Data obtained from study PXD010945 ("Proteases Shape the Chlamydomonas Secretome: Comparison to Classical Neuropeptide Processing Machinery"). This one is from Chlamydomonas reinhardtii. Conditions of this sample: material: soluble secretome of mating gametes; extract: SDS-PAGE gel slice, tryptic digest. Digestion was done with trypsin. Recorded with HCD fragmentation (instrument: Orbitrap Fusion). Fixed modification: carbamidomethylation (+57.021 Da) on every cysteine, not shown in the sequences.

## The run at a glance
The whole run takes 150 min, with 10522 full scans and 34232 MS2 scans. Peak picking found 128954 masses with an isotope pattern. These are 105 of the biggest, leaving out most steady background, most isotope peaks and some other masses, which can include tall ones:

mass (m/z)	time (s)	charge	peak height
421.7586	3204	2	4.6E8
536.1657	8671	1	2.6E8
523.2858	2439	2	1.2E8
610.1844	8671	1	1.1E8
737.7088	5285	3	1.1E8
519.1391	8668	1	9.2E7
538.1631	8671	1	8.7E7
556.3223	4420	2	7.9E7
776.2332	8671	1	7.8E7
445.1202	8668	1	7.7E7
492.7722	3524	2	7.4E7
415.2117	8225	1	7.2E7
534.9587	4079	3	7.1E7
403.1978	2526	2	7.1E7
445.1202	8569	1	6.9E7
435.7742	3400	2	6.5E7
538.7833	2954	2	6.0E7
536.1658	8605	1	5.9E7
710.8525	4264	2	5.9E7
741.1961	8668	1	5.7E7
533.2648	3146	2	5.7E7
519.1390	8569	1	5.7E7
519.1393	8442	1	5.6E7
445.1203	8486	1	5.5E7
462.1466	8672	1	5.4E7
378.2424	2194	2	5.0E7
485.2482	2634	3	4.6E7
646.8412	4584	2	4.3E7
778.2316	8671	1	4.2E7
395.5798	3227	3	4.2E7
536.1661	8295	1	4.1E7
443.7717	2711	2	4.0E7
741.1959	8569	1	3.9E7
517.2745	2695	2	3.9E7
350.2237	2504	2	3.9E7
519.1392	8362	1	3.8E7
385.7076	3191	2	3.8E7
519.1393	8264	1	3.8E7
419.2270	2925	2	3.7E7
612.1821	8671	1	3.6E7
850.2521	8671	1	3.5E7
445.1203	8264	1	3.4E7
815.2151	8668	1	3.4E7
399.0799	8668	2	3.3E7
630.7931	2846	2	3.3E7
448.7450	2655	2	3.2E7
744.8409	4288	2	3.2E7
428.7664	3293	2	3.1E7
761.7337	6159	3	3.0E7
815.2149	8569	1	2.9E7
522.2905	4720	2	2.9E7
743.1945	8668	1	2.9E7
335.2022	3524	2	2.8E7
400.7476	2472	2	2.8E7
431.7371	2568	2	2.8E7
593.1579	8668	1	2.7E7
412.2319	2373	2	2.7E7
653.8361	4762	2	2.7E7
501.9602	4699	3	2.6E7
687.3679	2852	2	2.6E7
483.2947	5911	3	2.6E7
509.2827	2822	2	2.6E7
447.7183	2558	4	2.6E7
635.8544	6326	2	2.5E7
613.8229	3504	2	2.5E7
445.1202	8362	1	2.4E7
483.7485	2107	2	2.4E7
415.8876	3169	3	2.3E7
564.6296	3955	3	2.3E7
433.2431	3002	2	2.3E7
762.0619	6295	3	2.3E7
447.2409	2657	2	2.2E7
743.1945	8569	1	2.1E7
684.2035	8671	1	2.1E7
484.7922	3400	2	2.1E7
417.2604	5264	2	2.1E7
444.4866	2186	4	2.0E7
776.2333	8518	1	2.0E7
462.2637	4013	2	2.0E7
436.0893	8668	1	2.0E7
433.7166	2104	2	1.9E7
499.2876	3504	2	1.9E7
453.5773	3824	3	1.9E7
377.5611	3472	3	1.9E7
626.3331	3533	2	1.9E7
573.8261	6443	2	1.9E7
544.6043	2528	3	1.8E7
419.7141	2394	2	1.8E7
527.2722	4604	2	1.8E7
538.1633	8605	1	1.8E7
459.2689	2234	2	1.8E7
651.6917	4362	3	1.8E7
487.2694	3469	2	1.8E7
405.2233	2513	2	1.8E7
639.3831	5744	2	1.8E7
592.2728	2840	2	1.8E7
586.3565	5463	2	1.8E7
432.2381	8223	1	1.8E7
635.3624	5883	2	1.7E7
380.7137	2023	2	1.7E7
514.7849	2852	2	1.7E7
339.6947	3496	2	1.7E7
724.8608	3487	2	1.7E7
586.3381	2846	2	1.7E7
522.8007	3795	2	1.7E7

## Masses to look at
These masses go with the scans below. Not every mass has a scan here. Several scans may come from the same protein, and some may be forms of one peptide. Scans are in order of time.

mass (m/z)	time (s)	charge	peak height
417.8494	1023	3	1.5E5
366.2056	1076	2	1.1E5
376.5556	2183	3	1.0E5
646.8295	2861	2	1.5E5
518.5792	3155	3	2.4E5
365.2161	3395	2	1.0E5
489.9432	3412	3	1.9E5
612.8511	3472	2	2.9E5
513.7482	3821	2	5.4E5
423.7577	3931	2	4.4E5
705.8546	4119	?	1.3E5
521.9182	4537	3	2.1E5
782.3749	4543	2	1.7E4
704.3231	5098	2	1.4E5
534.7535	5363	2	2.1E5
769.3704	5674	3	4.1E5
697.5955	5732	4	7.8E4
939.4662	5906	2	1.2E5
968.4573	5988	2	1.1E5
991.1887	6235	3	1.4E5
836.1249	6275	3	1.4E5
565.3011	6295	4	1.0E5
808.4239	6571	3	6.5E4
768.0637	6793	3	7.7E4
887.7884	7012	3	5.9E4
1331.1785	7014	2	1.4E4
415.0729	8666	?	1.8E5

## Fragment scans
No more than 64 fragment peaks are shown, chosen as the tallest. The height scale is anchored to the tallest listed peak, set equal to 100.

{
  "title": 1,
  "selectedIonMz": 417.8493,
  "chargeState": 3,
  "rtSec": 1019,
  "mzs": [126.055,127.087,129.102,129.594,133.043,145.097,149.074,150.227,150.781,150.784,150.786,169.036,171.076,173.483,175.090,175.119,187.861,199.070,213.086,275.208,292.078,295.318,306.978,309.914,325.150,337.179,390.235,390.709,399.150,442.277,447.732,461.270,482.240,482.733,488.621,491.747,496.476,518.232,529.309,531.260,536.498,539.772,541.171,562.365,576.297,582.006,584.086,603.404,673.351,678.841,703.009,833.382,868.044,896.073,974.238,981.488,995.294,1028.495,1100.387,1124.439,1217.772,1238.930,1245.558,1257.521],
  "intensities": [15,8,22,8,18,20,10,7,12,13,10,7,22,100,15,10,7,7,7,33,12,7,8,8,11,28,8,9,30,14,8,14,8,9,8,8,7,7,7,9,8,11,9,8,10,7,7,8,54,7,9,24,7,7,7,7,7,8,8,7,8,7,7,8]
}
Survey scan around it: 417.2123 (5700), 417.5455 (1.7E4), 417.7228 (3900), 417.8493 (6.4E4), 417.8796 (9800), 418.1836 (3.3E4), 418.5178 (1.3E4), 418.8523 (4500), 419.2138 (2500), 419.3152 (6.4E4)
First choice: ESAMCPDADKK
Certainty: 99%
Source protein: UTP--glucose-1-phosphate uridylyltransferase (CHLRE_04g229700v5, A8ITF3)
Annotated peaks:
673.35 y6
275.21 y2
399.15 int PDAD
337.18 y6(2+)
833.38 y7
129.10 y1-H2O
133.04 imm C(cam)
461.27 y4
576.30 y5
390.24 y3
129.59 y2-NH3(2+)
199.07 b2-H2O
518.23 y9(2+)

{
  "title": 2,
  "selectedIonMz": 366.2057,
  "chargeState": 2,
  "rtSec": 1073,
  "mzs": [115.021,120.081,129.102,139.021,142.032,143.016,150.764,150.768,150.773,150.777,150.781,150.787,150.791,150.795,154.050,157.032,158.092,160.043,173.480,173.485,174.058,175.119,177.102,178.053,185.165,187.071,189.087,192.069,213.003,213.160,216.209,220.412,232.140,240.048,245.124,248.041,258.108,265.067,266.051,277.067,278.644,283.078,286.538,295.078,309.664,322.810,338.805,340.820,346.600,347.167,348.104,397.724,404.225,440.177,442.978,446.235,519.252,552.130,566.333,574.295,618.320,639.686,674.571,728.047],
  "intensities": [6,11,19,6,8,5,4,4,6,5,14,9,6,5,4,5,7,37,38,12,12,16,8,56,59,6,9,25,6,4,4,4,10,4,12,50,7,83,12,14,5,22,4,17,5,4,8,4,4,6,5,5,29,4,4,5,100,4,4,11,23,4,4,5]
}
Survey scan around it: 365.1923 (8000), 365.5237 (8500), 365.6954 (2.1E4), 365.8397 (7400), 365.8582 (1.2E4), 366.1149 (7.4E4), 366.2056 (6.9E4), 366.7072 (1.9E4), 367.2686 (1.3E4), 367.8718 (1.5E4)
First choice: LVDAASR
Certainty: 95%
Source protein: NAD(P)-binding domain-containing protein (CHLRE_11g467755v5, A0A2K3D7X2)
Annotated peaks:
519.25 y5
185.17 a2
404.23 y4
618.32 y6
175.12 y1
245.12 y2-NH3
258.11 int DAA
158.09 y1-NH3
309.66 y6(2+)
213.16 b2

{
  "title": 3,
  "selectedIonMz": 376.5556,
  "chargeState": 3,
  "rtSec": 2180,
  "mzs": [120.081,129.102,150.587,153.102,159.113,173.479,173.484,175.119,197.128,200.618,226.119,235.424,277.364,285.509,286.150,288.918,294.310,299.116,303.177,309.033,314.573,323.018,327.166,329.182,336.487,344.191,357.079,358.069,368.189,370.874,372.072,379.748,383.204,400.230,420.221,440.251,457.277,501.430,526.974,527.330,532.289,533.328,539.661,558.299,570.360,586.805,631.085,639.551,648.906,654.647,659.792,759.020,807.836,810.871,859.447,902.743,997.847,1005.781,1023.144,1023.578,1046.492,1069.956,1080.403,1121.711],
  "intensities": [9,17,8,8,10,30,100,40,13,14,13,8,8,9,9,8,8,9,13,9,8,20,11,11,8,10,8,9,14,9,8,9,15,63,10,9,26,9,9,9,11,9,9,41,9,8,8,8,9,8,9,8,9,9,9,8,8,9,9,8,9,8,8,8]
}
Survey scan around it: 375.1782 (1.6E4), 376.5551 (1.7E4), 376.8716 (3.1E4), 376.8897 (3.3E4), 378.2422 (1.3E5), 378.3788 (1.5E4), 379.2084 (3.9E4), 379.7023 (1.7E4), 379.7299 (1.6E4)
First choice: KSQLLSAPQR
Certainty: 99%
Source protein: Methyltransferase domain-containing protein (CHLRE_01g051000v5, A8HNF0)
Annotated peaks:
400.23 y3
558.30 y5
175.12 y1
457.28 b4
383.20 y3-NH3
200.62 y3(2+)
303.18 y2
327.17 b3-NH3
329.18 int SQL
344.19 b3
570.36 b5
440.25 b4-NH3
286.15 y2-NH3

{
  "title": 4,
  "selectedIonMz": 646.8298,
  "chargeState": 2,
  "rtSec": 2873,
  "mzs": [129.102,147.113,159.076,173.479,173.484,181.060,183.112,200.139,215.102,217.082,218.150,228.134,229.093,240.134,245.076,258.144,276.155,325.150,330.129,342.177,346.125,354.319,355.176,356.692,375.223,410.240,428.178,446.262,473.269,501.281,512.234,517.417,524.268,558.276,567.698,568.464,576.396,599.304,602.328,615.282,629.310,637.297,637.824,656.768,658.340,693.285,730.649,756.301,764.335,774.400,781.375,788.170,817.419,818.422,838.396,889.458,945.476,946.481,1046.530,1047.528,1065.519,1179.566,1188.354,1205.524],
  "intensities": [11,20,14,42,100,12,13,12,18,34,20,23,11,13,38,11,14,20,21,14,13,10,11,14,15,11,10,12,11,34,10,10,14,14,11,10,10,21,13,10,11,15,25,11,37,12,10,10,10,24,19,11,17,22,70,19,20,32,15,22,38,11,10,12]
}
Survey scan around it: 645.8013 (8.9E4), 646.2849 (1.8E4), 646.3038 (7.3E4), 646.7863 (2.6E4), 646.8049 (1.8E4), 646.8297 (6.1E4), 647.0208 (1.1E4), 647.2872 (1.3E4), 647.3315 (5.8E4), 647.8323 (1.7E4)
First choice: LNGGLGTSM[Oxidation]GLEK
Certainty: 99%
Source protein: UTP--glucose-1-phosphate uridylyltransferase (CHLRE_04g229700v5, A8ITF3)
Annotated peaks:
838.40 y8
1065.52 y11
637.82 p-H2O(2+)
774.40 y8-CH4SO
228.13 b2
325.15 b4-NH3
147.11 y1
781.38 y7
276.16 y2
342.18 b4
446.26 y4
200.14 a2
229.09 int NGG
258.14 y2-H2O
1179.57 y12
129.10 y1-H2O
Probable co-eluting peptide: DETGASQTPWAK, 2+, precursor 645.80. Ions: y2 218.15, b2 245.08, b3 346.13, y4 501.28, y5 602.33, y7 817.42, y9 945.48, y10 1046.53

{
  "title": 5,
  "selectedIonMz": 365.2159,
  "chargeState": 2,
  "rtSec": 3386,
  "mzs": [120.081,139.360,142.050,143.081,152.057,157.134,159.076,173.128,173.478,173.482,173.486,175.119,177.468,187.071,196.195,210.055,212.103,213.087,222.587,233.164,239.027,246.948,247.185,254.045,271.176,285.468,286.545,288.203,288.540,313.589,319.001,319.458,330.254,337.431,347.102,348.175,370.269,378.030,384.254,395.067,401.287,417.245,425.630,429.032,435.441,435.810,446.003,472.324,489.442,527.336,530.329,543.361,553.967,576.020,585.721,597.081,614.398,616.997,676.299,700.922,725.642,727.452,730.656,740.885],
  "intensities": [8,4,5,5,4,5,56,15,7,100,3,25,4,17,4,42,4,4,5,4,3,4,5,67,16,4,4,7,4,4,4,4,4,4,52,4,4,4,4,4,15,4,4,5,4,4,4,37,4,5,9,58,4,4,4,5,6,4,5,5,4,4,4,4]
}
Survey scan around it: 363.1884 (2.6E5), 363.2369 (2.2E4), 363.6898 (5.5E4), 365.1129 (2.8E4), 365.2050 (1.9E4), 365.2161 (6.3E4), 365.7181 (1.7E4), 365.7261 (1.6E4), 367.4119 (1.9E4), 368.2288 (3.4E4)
First choice: DAAALLR
Certainty: 50%
Also possible: DAAALIR [50%]
The sequence fits with Ile and with Leu.
Source protein: Inositol polyphosphate-related phosphatase domain-containing protein (CHLRE_07g352400v5, A0A2K3DLD8)
Annotated peaks, assuming the first:
543.36 y5
159.08 a2
472.32 y4
175.12 y1
187.07 b2
271.18 y2-NH3
401.29 y3
288.20 y2
614.40 y6

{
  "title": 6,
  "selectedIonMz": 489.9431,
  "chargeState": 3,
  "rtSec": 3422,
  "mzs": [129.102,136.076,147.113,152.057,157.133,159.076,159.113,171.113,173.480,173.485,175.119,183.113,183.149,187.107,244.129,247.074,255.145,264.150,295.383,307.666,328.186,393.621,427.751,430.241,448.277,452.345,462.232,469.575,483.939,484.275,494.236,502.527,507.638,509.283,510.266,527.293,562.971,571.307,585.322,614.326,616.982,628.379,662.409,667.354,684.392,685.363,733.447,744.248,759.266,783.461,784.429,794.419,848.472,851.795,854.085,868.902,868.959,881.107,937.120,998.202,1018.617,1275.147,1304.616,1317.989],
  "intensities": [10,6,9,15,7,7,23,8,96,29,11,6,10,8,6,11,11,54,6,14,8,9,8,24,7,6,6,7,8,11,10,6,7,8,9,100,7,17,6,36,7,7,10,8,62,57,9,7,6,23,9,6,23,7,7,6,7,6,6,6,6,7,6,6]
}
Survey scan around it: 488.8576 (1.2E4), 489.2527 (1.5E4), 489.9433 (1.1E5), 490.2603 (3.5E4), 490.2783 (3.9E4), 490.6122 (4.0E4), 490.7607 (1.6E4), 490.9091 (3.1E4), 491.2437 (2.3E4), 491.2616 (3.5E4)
First choice: DKVVEIVASPSAPR
Certainty: 99%
Source protein: NAD(P)-binding domain-containing protein (CHLRE_11g467755v5, A0A2K3D7X2)
Annotated peaks:
527.29 y5
684.39 b6
685.36 y7
264.15 y5(2+)
614.33 y6
430.24 y4
783.46 b7
571.31 b5
307.67 y6(2+)
484.28 p-H2O(3+) M+1
175.12 y1
255.15 y2-NH3
784.43 y8
510.27 y5-NH3
483.94 p-H2O(3+)
328.19 int VVE
171.11 int VA
427.75 b8(2+)
509.28 y5-H2O
159.08 int AS
244.13 b2

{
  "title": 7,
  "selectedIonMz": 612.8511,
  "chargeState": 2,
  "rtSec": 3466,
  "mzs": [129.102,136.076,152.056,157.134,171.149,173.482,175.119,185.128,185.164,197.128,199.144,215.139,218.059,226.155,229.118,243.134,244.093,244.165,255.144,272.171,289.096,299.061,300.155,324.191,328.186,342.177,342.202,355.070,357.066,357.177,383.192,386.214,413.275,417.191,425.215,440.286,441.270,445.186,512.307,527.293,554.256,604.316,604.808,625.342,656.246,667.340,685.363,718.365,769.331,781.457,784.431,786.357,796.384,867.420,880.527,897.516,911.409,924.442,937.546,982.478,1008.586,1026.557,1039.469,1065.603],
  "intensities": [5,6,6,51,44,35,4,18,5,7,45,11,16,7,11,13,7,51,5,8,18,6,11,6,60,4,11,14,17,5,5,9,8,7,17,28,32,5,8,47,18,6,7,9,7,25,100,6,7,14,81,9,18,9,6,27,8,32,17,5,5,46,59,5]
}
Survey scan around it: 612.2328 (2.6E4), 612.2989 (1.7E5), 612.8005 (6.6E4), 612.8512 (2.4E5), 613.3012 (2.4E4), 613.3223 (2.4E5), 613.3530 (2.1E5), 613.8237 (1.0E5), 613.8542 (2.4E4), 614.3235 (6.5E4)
Relative to scan 6, this peptide measures about 243.12 Da lighter. Shared peaks include that scan's y1, y5, y7 and y8. Shifted by that mass: that scan's b5 to 328.19 (b3 here), b6 to 441.27 (b4 here).
First choice: VVEIVASPSAPR
Certainty: 99%
Source protein: NAD(P)-binding domain-containing protein (CHLRE_11g467755v5, A0A2K3D7X2)
Annotated peaks:
685.36 y7
784.43 y8
328.19 b3
527.29 y5
1026.56 y10
199.14 b2
171.15 a2
441.27 b4
897.52 y9
243.13 int EI
215.14 int EI-CO
342.20 int VEI
229.12 int VE
413.28 a4
272.17 y2
324.19 int VEI-H2O
255.14 y2-NH3
175.12 y1
Probable co-eluting peptide: CGAGVNNIPVPK, 2+, precursor 613.32. Ions: b2 218.06, y2 244.17, b3 289.10, y4 440.29, b5 445.19, y7 781.46, b8 786.36, y8 880.53, y9 937.55, b10 982.48, y10 1008.59, y11 1065.60

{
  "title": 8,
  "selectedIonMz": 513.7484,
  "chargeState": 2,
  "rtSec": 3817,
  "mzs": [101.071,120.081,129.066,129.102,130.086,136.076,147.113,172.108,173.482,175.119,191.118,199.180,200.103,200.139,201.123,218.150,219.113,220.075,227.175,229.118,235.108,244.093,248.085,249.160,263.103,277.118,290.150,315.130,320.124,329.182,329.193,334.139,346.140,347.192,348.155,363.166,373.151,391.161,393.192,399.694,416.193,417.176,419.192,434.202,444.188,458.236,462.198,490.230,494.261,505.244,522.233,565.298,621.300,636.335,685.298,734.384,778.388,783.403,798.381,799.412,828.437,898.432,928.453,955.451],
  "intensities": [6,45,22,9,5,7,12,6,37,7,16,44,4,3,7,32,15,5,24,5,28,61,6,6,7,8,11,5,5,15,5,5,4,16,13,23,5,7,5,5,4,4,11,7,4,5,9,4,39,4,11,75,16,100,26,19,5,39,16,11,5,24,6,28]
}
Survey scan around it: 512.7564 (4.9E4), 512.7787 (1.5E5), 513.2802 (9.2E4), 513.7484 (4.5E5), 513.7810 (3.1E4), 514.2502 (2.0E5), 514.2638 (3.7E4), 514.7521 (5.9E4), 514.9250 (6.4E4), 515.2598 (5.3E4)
First choice: AGDFAAFEAK
Certainty: 99%
Source protein: UTP--glucose-1-phosphate uridylyltransferase (CHLRE_04g229700v5, A8ITF3)
Annotated peaks:
636.34 y6
565.30 y5
244.09 b3
120.08 imm F
783.40 y7
494.26 y4
218.15 y2
235.11 int DF-CO
955.45 y9
898.43 y8
363.17 a4
129.07 b2
347.19 y3
191.12 int FA-CO
219.11 int FA
329.18 y3-H2O
348.16 int AFE
147.11 y1
290.15 int FAA
419.19 int AAFE
129.10 y1-H2O
462.20 b5
277.12 int FE
263.10 int DF
201.12 y2-NH3
391.16 b4
434.20 a5
101.07 a2
334.14 int DFA
373.15 b4-H2O
130.09 y1-NH3
320.12 int GDF
444.19 b5-H2O
200.14 y2-H2O

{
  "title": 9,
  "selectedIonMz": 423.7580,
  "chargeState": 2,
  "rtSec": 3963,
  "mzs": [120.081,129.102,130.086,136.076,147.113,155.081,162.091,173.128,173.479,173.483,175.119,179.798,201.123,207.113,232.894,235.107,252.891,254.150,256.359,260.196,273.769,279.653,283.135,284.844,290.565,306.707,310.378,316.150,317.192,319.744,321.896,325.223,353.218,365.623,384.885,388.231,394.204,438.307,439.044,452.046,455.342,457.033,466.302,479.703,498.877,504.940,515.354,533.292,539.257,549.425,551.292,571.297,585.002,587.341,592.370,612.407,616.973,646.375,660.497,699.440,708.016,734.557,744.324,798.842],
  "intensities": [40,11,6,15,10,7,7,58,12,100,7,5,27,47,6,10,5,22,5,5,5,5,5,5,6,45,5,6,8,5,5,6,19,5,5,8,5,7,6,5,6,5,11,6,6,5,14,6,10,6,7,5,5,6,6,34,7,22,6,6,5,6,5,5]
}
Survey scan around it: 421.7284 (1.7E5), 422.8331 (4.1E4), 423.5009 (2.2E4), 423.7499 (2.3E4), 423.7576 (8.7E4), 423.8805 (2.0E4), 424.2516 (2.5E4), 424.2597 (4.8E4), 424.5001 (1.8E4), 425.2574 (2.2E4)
First choice: FSPGVVLK
Certainty: 98%
Source protein: UTP--glucose-1-phosphate uridylyltransferase (CHLRE_04g229700v5, A8ITF3)
Annotated peaks:
207.11 a2
306.71 y6(2+)
120.08 imm F
612.41 y6
254.15 int PGV
353.22 int PGVV
515.35 y5
466.30 int PGVVL
129.10 y1-H2O
235.11 b2
147.11 y1
130.09 y1-NH3
699.44 y7
260.20 y2

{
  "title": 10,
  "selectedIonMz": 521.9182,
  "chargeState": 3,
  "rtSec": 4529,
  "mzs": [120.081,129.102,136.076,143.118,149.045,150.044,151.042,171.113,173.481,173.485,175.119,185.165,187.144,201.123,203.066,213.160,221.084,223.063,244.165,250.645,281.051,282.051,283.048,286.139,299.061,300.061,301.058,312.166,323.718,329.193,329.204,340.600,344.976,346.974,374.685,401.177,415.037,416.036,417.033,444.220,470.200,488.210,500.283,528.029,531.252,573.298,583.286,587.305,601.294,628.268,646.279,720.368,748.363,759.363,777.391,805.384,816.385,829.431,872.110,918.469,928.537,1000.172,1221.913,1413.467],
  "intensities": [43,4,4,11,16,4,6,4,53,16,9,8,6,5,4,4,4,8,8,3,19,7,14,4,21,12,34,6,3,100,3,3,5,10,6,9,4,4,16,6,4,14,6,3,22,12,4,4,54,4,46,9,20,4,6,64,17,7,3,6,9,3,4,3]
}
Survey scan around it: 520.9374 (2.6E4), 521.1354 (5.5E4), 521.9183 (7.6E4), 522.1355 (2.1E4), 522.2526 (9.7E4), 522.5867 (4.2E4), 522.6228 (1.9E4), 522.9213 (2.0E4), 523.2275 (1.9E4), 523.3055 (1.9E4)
First choice: REDSLFGLDSDPGR
Certainty: 99%
Source protein: NAD(P)-binding domain-containing protein (CHLRE_11g467755v5, A0A2K3D7X2)
Annotated peaks:
329.19 y3
805.38 b7
601.29 b5
646.28 y6
120.08 imm F
531.25 y5
748.36 b6
816.39 y8
488.21 b4
573.30 a5
143.12 int GL-CO
401.18 b3
720.37 a6
175.12 y1
312.17 y3-NH3
918.47 b8
777.39 a7
444.22 y4
374.69 b6(2+)
201.12 int SL
583.29 b5-H2O
286.14 int GLD
628.27 y6-H2O
171.11 int GL
203.07 int DS
470.20 b4-H2O
759.36 y7

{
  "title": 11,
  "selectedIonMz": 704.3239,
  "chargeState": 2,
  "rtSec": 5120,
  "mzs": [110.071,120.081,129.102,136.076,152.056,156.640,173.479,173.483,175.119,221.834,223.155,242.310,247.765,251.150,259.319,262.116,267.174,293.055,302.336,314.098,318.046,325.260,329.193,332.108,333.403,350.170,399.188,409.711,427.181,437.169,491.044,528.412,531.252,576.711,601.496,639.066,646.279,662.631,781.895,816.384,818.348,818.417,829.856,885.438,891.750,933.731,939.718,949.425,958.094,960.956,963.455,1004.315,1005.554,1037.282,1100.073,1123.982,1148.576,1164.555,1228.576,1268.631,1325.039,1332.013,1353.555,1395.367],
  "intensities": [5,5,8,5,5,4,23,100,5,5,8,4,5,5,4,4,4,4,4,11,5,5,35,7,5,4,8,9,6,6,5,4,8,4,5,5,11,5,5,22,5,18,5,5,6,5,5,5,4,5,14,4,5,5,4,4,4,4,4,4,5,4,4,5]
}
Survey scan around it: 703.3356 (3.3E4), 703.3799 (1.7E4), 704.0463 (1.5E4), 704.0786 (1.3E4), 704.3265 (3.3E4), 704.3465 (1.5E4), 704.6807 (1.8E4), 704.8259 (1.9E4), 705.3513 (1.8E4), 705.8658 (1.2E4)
Compared with scan 10, the neutral mass is about 156.10 Da lighter. Recurring here: that scan's y1, y3, y5, y6 and y8. Shifted by that mass: scan 10's b4 to 332.11 (b3 here).
First choice: EDSLFGLDSDPGR
Certainty: 99%
Source protein: NAD(P)-binding domain-containing protein (CHLRE_11g467755v5, A0A2K3D7X2)
Annotated peaks:
329.19 y3
816.38 y8
963.46 y9
646.28 y6
314.10 b3-H2O
531.25 y5
332.11 b3
427.18 b4-H2O
120.08 imm F
175.12 y1

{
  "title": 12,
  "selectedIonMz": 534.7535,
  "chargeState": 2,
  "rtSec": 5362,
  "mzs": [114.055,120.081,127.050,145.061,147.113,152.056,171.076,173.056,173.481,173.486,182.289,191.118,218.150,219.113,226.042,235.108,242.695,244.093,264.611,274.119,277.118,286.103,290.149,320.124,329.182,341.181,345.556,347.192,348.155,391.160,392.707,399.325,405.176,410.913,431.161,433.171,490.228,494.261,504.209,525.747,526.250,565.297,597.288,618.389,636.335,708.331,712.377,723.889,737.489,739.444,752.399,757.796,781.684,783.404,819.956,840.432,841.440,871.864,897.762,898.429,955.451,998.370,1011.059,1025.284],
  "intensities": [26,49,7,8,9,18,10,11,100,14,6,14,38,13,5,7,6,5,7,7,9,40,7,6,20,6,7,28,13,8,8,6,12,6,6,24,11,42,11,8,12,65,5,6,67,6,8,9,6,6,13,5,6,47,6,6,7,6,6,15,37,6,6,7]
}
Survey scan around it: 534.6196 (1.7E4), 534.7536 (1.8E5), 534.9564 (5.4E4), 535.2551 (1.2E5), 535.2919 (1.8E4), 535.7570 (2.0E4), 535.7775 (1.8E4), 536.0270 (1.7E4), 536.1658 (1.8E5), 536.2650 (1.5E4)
Against scan 8, the neutral mass is about 42.01 Da heavier. Recurring here: scan 8's y2, y3, y4, y5, y6, y7, y8 and y9. Moved by the same mass: scan 8's b2 to 171.08, b3 to 286.10, b4 to 433.17, b5 to 504.21.
First choice: [Acetyl]-AGDFAAFEAK
Certainty: 99%
Source protein: UTP--glucose-1-phosphate uridylyltransferase (CHLRE_04g229700v5, A8ITF3)
Annotated peaks:
636.34 y6
565.30 y5
120.08 imm F
783.40 y7
494.26 y4
286.10 b3
218.15 y2
955.45 y9
347.19 y3
114.06 b1
433.17 b4
329.18 y3-H2O
898.43 y8
191.12 int FA-CO
348.16 int AFE
219.11 int FA
405.18 a4
173.06 int GD
504.21 b5
171.08 b2
147.11 y1
277.12 int FE
391.16 int GDFA
525.75 p-H2O(2+)
145.06 int GD-CO
290.15 int FAA
320.12 int GDF

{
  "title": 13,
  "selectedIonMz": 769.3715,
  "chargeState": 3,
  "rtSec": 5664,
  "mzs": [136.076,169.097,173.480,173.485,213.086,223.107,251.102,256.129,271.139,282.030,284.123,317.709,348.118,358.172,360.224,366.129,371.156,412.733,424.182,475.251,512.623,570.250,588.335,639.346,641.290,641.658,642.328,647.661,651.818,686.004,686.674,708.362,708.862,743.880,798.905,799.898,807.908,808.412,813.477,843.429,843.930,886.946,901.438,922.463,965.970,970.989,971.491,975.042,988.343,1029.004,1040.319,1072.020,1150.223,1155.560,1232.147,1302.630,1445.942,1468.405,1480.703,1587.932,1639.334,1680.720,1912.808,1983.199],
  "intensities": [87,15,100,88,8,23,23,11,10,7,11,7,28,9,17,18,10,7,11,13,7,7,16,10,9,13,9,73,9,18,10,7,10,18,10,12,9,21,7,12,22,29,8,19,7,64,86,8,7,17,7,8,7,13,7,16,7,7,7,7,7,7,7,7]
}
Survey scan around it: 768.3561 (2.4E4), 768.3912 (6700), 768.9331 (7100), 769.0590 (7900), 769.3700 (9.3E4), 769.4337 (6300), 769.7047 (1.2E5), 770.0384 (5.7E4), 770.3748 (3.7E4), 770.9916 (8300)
First choice: YSDPASAQALFDSEHVIDNVK
Certainty: 99%
Source protein: Uncharacterized protein (CHLRE_10g428200v5, A8IBU6)
Annotated peaks:
136.08 imm Y
971.49 y18(2+) M+1
647.66 y18(3+)
970.99 y18(2+)
886.95 y16(2+)
348.12 b3-H2O
223.11 a2
251.10 b2
843.93 y15(2+) M+1
922.46 y17(2+)
743.88 y13(2+)
366.13 b3
686.00 y19(3+)
360.22 y3
588.34 y5
1302.63 y11
1155.56 y10
475.25 y4
843.43 y15(2+)
256.13 int PAS
284.12 int DPA
798.91 y14-H2O(2+)
708.86 y12(2+) M+1
371.16 int SDPA
271.14 int AQA
807.91 y14(2+)
651.82 y11(2+)
358.17 int ASAQ
1072.02 y20(2+)
412.73 y7(2+)
708.36 y12(2+)

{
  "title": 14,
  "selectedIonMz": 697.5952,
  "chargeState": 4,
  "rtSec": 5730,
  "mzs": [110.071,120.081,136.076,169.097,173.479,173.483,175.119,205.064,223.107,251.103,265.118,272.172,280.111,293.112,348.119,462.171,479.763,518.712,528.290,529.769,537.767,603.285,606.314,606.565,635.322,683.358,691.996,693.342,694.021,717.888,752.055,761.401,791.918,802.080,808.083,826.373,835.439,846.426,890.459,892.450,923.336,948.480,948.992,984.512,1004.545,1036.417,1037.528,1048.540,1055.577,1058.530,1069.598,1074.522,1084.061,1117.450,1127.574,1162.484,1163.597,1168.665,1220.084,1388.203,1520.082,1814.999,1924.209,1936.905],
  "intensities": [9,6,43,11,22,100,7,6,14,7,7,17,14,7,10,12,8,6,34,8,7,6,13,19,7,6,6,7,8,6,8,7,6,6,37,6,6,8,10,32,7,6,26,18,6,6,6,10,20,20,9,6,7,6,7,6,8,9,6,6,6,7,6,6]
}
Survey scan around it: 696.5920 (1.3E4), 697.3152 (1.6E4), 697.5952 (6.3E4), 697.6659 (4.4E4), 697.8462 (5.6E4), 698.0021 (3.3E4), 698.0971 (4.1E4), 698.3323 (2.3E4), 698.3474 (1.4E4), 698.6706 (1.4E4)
Compared with scan 13, this peptide measures about 481.26 Da heavier. The peaks in common include scan 13's b2. Shifted by that mass, divided by the ion's charge: that scan's y5 to 1069.60 (y9 here), y11(2+) to 892.45 (y15(2+) here), y12(2+) to 948.99 (y16(2+) here), y13(2+) to 984.51 (y17(2+) here), y14(2+) to 1048.54 (y18(2+) here).
First choice: YSDPASAQALFDSEHVIDNVKVEPR
Certainty: 99%
Source protein: Uncharacterized protein (CHLRE_10g428200v5, A8IBU6)
Annotated peaks:
136.08 imm Y
808.08 y22(3+)
892.45 y15(2+)
948.99 y16(2+)
606.57 y22(4+) M+1
984.51 y17(2+)
272.17 y2
223.11 a2
606.31 y22(4+)
348.12 b3-H2O
1048.54 y18(2+)
1168.67 y10
110.07 imm H
1069.60 y9
846.43 y23(3+)
752.06 y20(3+)
761.40 y13(2+)
175.12 y1
1127.57 y20(2+)
693.34 p-NH3(4+)
251.10 b2
1084.06 y19(2+)
120.08 imm F
717.89 y12(2+)

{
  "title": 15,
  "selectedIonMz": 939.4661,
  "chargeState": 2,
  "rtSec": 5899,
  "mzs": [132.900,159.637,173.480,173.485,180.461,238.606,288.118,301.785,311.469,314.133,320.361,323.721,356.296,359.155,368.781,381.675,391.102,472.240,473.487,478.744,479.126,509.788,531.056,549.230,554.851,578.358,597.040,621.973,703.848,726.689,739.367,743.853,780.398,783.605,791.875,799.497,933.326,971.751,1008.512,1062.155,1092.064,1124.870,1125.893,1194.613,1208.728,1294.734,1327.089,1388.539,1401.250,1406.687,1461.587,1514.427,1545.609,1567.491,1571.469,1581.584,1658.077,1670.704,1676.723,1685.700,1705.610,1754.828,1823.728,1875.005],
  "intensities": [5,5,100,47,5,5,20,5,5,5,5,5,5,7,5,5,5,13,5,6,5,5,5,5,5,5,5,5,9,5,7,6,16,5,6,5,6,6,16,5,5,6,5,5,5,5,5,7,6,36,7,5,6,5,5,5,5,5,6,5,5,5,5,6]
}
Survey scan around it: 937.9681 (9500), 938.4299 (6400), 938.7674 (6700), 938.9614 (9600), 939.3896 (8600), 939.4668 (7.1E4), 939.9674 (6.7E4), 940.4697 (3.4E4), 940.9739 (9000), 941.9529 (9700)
First choice: TADLAPDSVLDAATGAYAR
Certainty: 90%
Source protein: Methyltransferase domain-containing protein (CHLRE_01g051000v5, A8HNF0)
Annotated peaks:
1406.69 y14
288.12 b3
1008.51 y10
780.40 y8
472.24 b5
703.85 y14(2+)
359.16 int DAAT
739.37 y15(2+)
1194.61 y12

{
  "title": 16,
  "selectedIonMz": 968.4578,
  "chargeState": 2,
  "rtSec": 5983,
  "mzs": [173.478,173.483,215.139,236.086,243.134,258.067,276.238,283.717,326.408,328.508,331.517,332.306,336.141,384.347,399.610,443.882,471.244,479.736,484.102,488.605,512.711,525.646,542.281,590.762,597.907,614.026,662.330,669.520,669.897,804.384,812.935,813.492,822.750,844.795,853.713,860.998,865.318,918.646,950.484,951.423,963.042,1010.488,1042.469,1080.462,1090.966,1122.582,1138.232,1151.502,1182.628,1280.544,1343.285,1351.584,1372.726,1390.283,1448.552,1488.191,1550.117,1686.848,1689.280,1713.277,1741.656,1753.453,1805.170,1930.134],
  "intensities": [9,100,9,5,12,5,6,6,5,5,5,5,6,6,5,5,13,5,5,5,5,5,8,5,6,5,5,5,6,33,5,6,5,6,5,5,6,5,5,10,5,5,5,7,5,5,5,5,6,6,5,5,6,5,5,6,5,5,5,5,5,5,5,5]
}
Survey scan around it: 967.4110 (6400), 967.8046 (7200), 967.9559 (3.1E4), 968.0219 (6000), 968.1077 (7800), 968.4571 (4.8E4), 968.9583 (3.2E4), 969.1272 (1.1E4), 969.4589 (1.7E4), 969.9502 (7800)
First choice: not identified
Several fragments fit a peptide of similar m/z: LEIDLAEAEM[Oxidation]PGLMACR, 2+, precursor 967.95. Ions: b2 243.13, b4 471.24, y7 804.38, y8 951.42, y9 1080.46, y10 1151.50, y11 1280.54, y12 1351.58

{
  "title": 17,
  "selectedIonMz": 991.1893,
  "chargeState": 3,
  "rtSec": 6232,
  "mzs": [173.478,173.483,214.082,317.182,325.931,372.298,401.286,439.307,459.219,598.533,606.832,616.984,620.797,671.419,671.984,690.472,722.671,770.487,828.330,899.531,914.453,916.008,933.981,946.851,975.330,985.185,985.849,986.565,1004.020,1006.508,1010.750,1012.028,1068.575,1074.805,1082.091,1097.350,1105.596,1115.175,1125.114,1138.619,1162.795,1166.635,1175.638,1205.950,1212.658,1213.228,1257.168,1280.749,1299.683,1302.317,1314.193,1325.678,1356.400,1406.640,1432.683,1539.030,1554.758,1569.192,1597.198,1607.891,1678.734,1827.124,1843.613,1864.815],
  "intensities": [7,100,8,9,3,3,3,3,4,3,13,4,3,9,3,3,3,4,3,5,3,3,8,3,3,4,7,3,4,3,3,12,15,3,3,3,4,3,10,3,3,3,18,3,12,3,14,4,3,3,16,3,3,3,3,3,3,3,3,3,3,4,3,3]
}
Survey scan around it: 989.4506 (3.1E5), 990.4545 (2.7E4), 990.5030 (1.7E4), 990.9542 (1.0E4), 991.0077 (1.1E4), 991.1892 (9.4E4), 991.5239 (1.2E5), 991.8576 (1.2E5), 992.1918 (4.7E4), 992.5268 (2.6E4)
First choice: SSGINYTIIRPGGLSNEPESEVGNVILR
Certainty: 90%
Source protein: NAD(P)-binding domain-containing protein (CHLRE_11g467755v5, A0A2K3D7X2)
Annotated peaks:
1175.64 y22(2+)
1314.19 y24(2+)
1068.58 y20(2+)
1257.17 y23(2+)
606.83 y11(2+)
1212.66 y11
1012.03 y19(2+)
1125.11 y21(2+)
671.42 y6
933.98 y18(2+)
214.08 b3-H2O
899.53 y8
770.49 y7
1105.60 b10
985.19 p-H2O(3+)
459.22 b5
986.57 y9
1166.64 y22-H2O(2+)
401.29 y3

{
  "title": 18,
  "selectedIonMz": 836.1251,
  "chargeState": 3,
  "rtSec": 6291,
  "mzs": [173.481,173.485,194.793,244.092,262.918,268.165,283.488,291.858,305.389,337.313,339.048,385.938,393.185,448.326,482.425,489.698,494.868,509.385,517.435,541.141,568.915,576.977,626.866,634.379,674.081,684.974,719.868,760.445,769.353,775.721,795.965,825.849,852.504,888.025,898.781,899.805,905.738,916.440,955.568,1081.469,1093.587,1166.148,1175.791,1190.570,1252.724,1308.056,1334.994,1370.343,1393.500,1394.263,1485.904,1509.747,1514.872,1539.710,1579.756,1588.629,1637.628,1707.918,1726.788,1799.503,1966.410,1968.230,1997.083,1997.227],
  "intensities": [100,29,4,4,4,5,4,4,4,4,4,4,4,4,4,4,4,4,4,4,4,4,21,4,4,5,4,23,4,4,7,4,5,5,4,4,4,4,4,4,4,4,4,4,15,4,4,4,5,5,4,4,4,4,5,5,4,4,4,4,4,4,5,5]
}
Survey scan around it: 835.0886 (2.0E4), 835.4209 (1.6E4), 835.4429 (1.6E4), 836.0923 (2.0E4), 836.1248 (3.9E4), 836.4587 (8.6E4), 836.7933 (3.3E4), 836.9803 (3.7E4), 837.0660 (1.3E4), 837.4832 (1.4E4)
First choice: LVDQM[Oxidation]EALAPAVPSLLHASSLTVK
Certainty: 90%
Source protein: UTP--glucose-1-phosphate uridylyltransferase (CHLRE_04g229700v5, A8ITF3)
Annotated peaks:
760.45 y15(2+)
626.87 y12(2+)
1252.72 y12
795.97 y16(2+)
852.50 y17(2+)
268.17 int PAV
888.03 y18(2+)
634.38 y6
916.44 b8

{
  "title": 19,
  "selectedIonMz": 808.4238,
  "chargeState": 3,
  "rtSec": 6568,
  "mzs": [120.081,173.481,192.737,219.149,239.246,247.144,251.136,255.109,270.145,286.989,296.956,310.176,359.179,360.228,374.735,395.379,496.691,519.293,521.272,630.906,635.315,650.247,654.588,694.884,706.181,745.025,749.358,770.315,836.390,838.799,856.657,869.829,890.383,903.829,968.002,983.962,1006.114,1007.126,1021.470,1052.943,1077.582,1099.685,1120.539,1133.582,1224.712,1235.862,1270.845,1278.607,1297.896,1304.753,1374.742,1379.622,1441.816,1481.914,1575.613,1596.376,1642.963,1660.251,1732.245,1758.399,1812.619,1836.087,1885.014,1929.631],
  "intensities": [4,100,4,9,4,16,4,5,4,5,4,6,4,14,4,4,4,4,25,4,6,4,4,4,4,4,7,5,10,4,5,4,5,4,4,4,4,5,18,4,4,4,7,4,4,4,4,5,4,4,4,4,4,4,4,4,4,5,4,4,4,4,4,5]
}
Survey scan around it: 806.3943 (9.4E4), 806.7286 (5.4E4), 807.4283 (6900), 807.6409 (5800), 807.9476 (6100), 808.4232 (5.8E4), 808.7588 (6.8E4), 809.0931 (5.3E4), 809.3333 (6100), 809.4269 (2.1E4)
First choice: FVLVSSLLTNASAVGQSNNPNYK
Certainty: 90%
Source protein: NAD(P)-binding domain-containing protein (CHLRE_11g467755v5, A0A2K3D7X2)
Annotated peaks:
521.27 y4
1021.47 y9
247.14 b2
360.23 b3
836.39 y7
219.15 a2
749.36 y6
1120.54 y10
635.32 y5
310.18 y2
1278.61 y12
120.08 imm F
1441.82 b15-H2O

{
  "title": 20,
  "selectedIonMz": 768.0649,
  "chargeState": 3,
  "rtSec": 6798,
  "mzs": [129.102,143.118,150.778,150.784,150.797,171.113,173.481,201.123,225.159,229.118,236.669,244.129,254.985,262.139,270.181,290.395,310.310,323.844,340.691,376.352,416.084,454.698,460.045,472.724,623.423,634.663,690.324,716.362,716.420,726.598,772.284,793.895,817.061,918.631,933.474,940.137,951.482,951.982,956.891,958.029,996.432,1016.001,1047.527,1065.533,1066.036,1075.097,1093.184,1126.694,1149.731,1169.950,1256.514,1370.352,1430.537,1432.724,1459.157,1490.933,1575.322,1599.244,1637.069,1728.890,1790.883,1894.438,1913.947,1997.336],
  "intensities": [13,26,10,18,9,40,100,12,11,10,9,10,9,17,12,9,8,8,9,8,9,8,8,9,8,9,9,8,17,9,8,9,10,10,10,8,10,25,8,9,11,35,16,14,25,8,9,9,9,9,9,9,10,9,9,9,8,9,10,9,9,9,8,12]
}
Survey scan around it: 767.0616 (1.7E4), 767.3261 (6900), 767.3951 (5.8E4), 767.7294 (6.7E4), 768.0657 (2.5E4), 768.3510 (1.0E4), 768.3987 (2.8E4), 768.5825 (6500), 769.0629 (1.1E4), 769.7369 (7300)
First choice: no peptide assigned

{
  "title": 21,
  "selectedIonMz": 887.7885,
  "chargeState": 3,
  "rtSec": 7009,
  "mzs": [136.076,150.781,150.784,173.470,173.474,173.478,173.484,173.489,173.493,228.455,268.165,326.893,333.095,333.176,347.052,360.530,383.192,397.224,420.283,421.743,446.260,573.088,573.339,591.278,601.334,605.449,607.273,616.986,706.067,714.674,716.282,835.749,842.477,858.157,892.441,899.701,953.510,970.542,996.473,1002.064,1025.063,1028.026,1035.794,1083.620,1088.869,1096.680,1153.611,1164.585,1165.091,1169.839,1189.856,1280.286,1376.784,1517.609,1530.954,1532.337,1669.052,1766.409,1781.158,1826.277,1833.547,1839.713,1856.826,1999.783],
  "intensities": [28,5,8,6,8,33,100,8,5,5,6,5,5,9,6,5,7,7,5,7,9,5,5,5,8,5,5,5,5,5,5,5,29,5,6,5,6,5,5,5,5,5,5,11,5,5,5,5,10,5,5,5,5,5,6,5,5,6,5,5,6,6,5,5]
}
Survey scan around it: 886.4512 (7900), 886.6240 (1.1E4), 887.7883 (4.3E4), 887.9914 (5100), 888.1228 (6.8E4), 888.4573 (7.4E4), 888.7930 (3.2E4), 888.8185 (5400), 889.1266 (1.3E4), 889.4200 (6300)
First choice: GIYPAVDPLESTSTM[Oxidation]LQPWILGEK
Certainty: 90%
Source protein: ATP synthase subunit beta, chloroplastic (atpB, P06541)
Annotated peaks:
842.48 y7
136.08 imm Y
1083.62 y9
1165.09 y21(2+) M+1
446.26 y4
333.18 y3
601.33 b6
397.22 int PWI
421.74 y7(2+)
383.19 int PAVD
268.17 int PAV
953.51 y8-NH3
1164.59 y21(2+)
970.54 y8
573.34 a6

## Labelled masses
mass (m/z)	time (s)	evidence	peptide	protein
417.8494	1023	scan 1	ESAMCPDADKK	UTP--glucose-1-phosphate uridylyltransferase (A8ITF3)
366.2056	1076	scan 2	LVDAASR	NAD(P)-binding domain-containing protein (A0A2K3D7X2)
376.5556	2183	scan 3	KSQLLSAPQR	Methyltransferase domain-containing protein (A8HNF0)
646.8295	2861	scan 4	LNGGLGTSM[Oxidation]GLEK	UTP--glucose-1-phosphate uridylyltransferase (A8ITF3)
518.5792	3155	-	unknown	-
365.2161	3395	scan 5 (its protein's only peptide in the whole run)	DAAALLR (I or L uncertain)	Inositol polyphosphate-related phosphatase domain-containing protein (A0A2K3DLD8) (rests on one peptide)
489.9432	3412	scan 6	DKVVEIVASPSAPR	NAD(P)-binding domain-containing protein (A0A2K3D7X2)
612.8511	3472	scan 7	VVEIVASPSAPR	NAD(P)-binding domain-containing protein (A0A2K3D7X2)
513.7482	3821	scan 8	AGDFAAFEAK	UTP--glucose-1-phosphate uridylyltransferase (A8ITF3)
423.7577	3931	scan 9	FSPGVVLK	UTP--glucose-1-phosphate uridylyltransferase (A8ITF3)
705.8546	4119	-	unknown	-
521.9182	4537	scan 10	REDSLFGLDSDPGR	NAD(P)-binding domain-containing protein (A0A2K3D7X2)
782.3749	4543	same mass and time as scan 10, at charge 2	REDSLFGLDSDPGR	NAD(P)-binding domain-containing protein (A0A2K3D7X2)
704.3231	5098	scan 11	EDSLFGLDSDPGR	NAD(P)-binding domain-containing protein (A0A2K3D7X2)
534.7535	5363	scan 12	[Acetyl]-AGDFAAFEAK	UTP--glucose-1-phosphate uridylyltransferase (A8ITF3)
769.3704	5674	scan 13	YSDPASAQALFDSEHVIDNVK	Uncharacterized protein (A8IBU6)
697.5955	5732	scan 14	YSDPASAQALFDSEHVIDNVKVEPR	Uncharacterized protein (A8IBU6)
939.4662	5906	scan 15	TADLAPDSVLDAATGAYAR	Methyltransferase domain-containing protein (A8HNF0)
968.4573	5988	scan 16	unknown	-
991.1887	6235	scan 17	SSGINYTIIRPGGLSNEPESEVGNVILR	NAD(P)-binding domain-containing protein (A0A2K3D7X2)
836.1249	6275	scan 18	LVDQM[Oxidation]EALAPAVPSLLHASSLTVK	UTP--glucose-1-phosphate uridylyltransferase (A8ITF3)
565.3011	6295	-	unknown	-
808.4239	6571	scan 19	FVLVSSLLTNASAVGQSNNPNYK	NAD(P)-binding domain-containing protein (A0A2K3D7X2)
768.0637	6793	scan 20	unknown	-
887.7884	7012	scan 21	GIYPAVDPLESTSTM[Oxidation]LQPWILGEK	atpB
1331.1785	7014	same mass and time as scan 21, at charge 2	GIYPAVDPLESTSTM[Oxidation]LQPWILGEK	atpB
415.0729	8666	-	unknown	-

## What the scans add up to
- Scans 1, 4, 8, 9, 12 and 18: 5 peptides of UTP--glucose-1-phosphate uridylyltransferase (CHLRE_04g229700v5, A8ITF3). These scans cover residues 2-11, 77-89, 266-276, 405-428 and 433-440 of its 474 residues.
- Scans 2, 6, 7, 10, 11, 17 and 19: 7 peptides of NAD(P)-binding domain-containing protein (CHLRE_11g467755v5, A0A2K3D7X2). These scans cover residues 167-173, 180-202, 223-264 and 287-300 of its 310 residues.
- Scans 3 and 15: 2 peptides of Methyltransferase domain-containing protein (CHLRE_01g051000v5, A8HNF0). These scans cover residues 348-357 and 363-381 of its 492 residues.
- Scans 13 and 14: 2 peptides of Uncharacterized protein (CHLRE_10g428200v5, A8IBU6). These scans cover residues 99-123 of its 356 residues.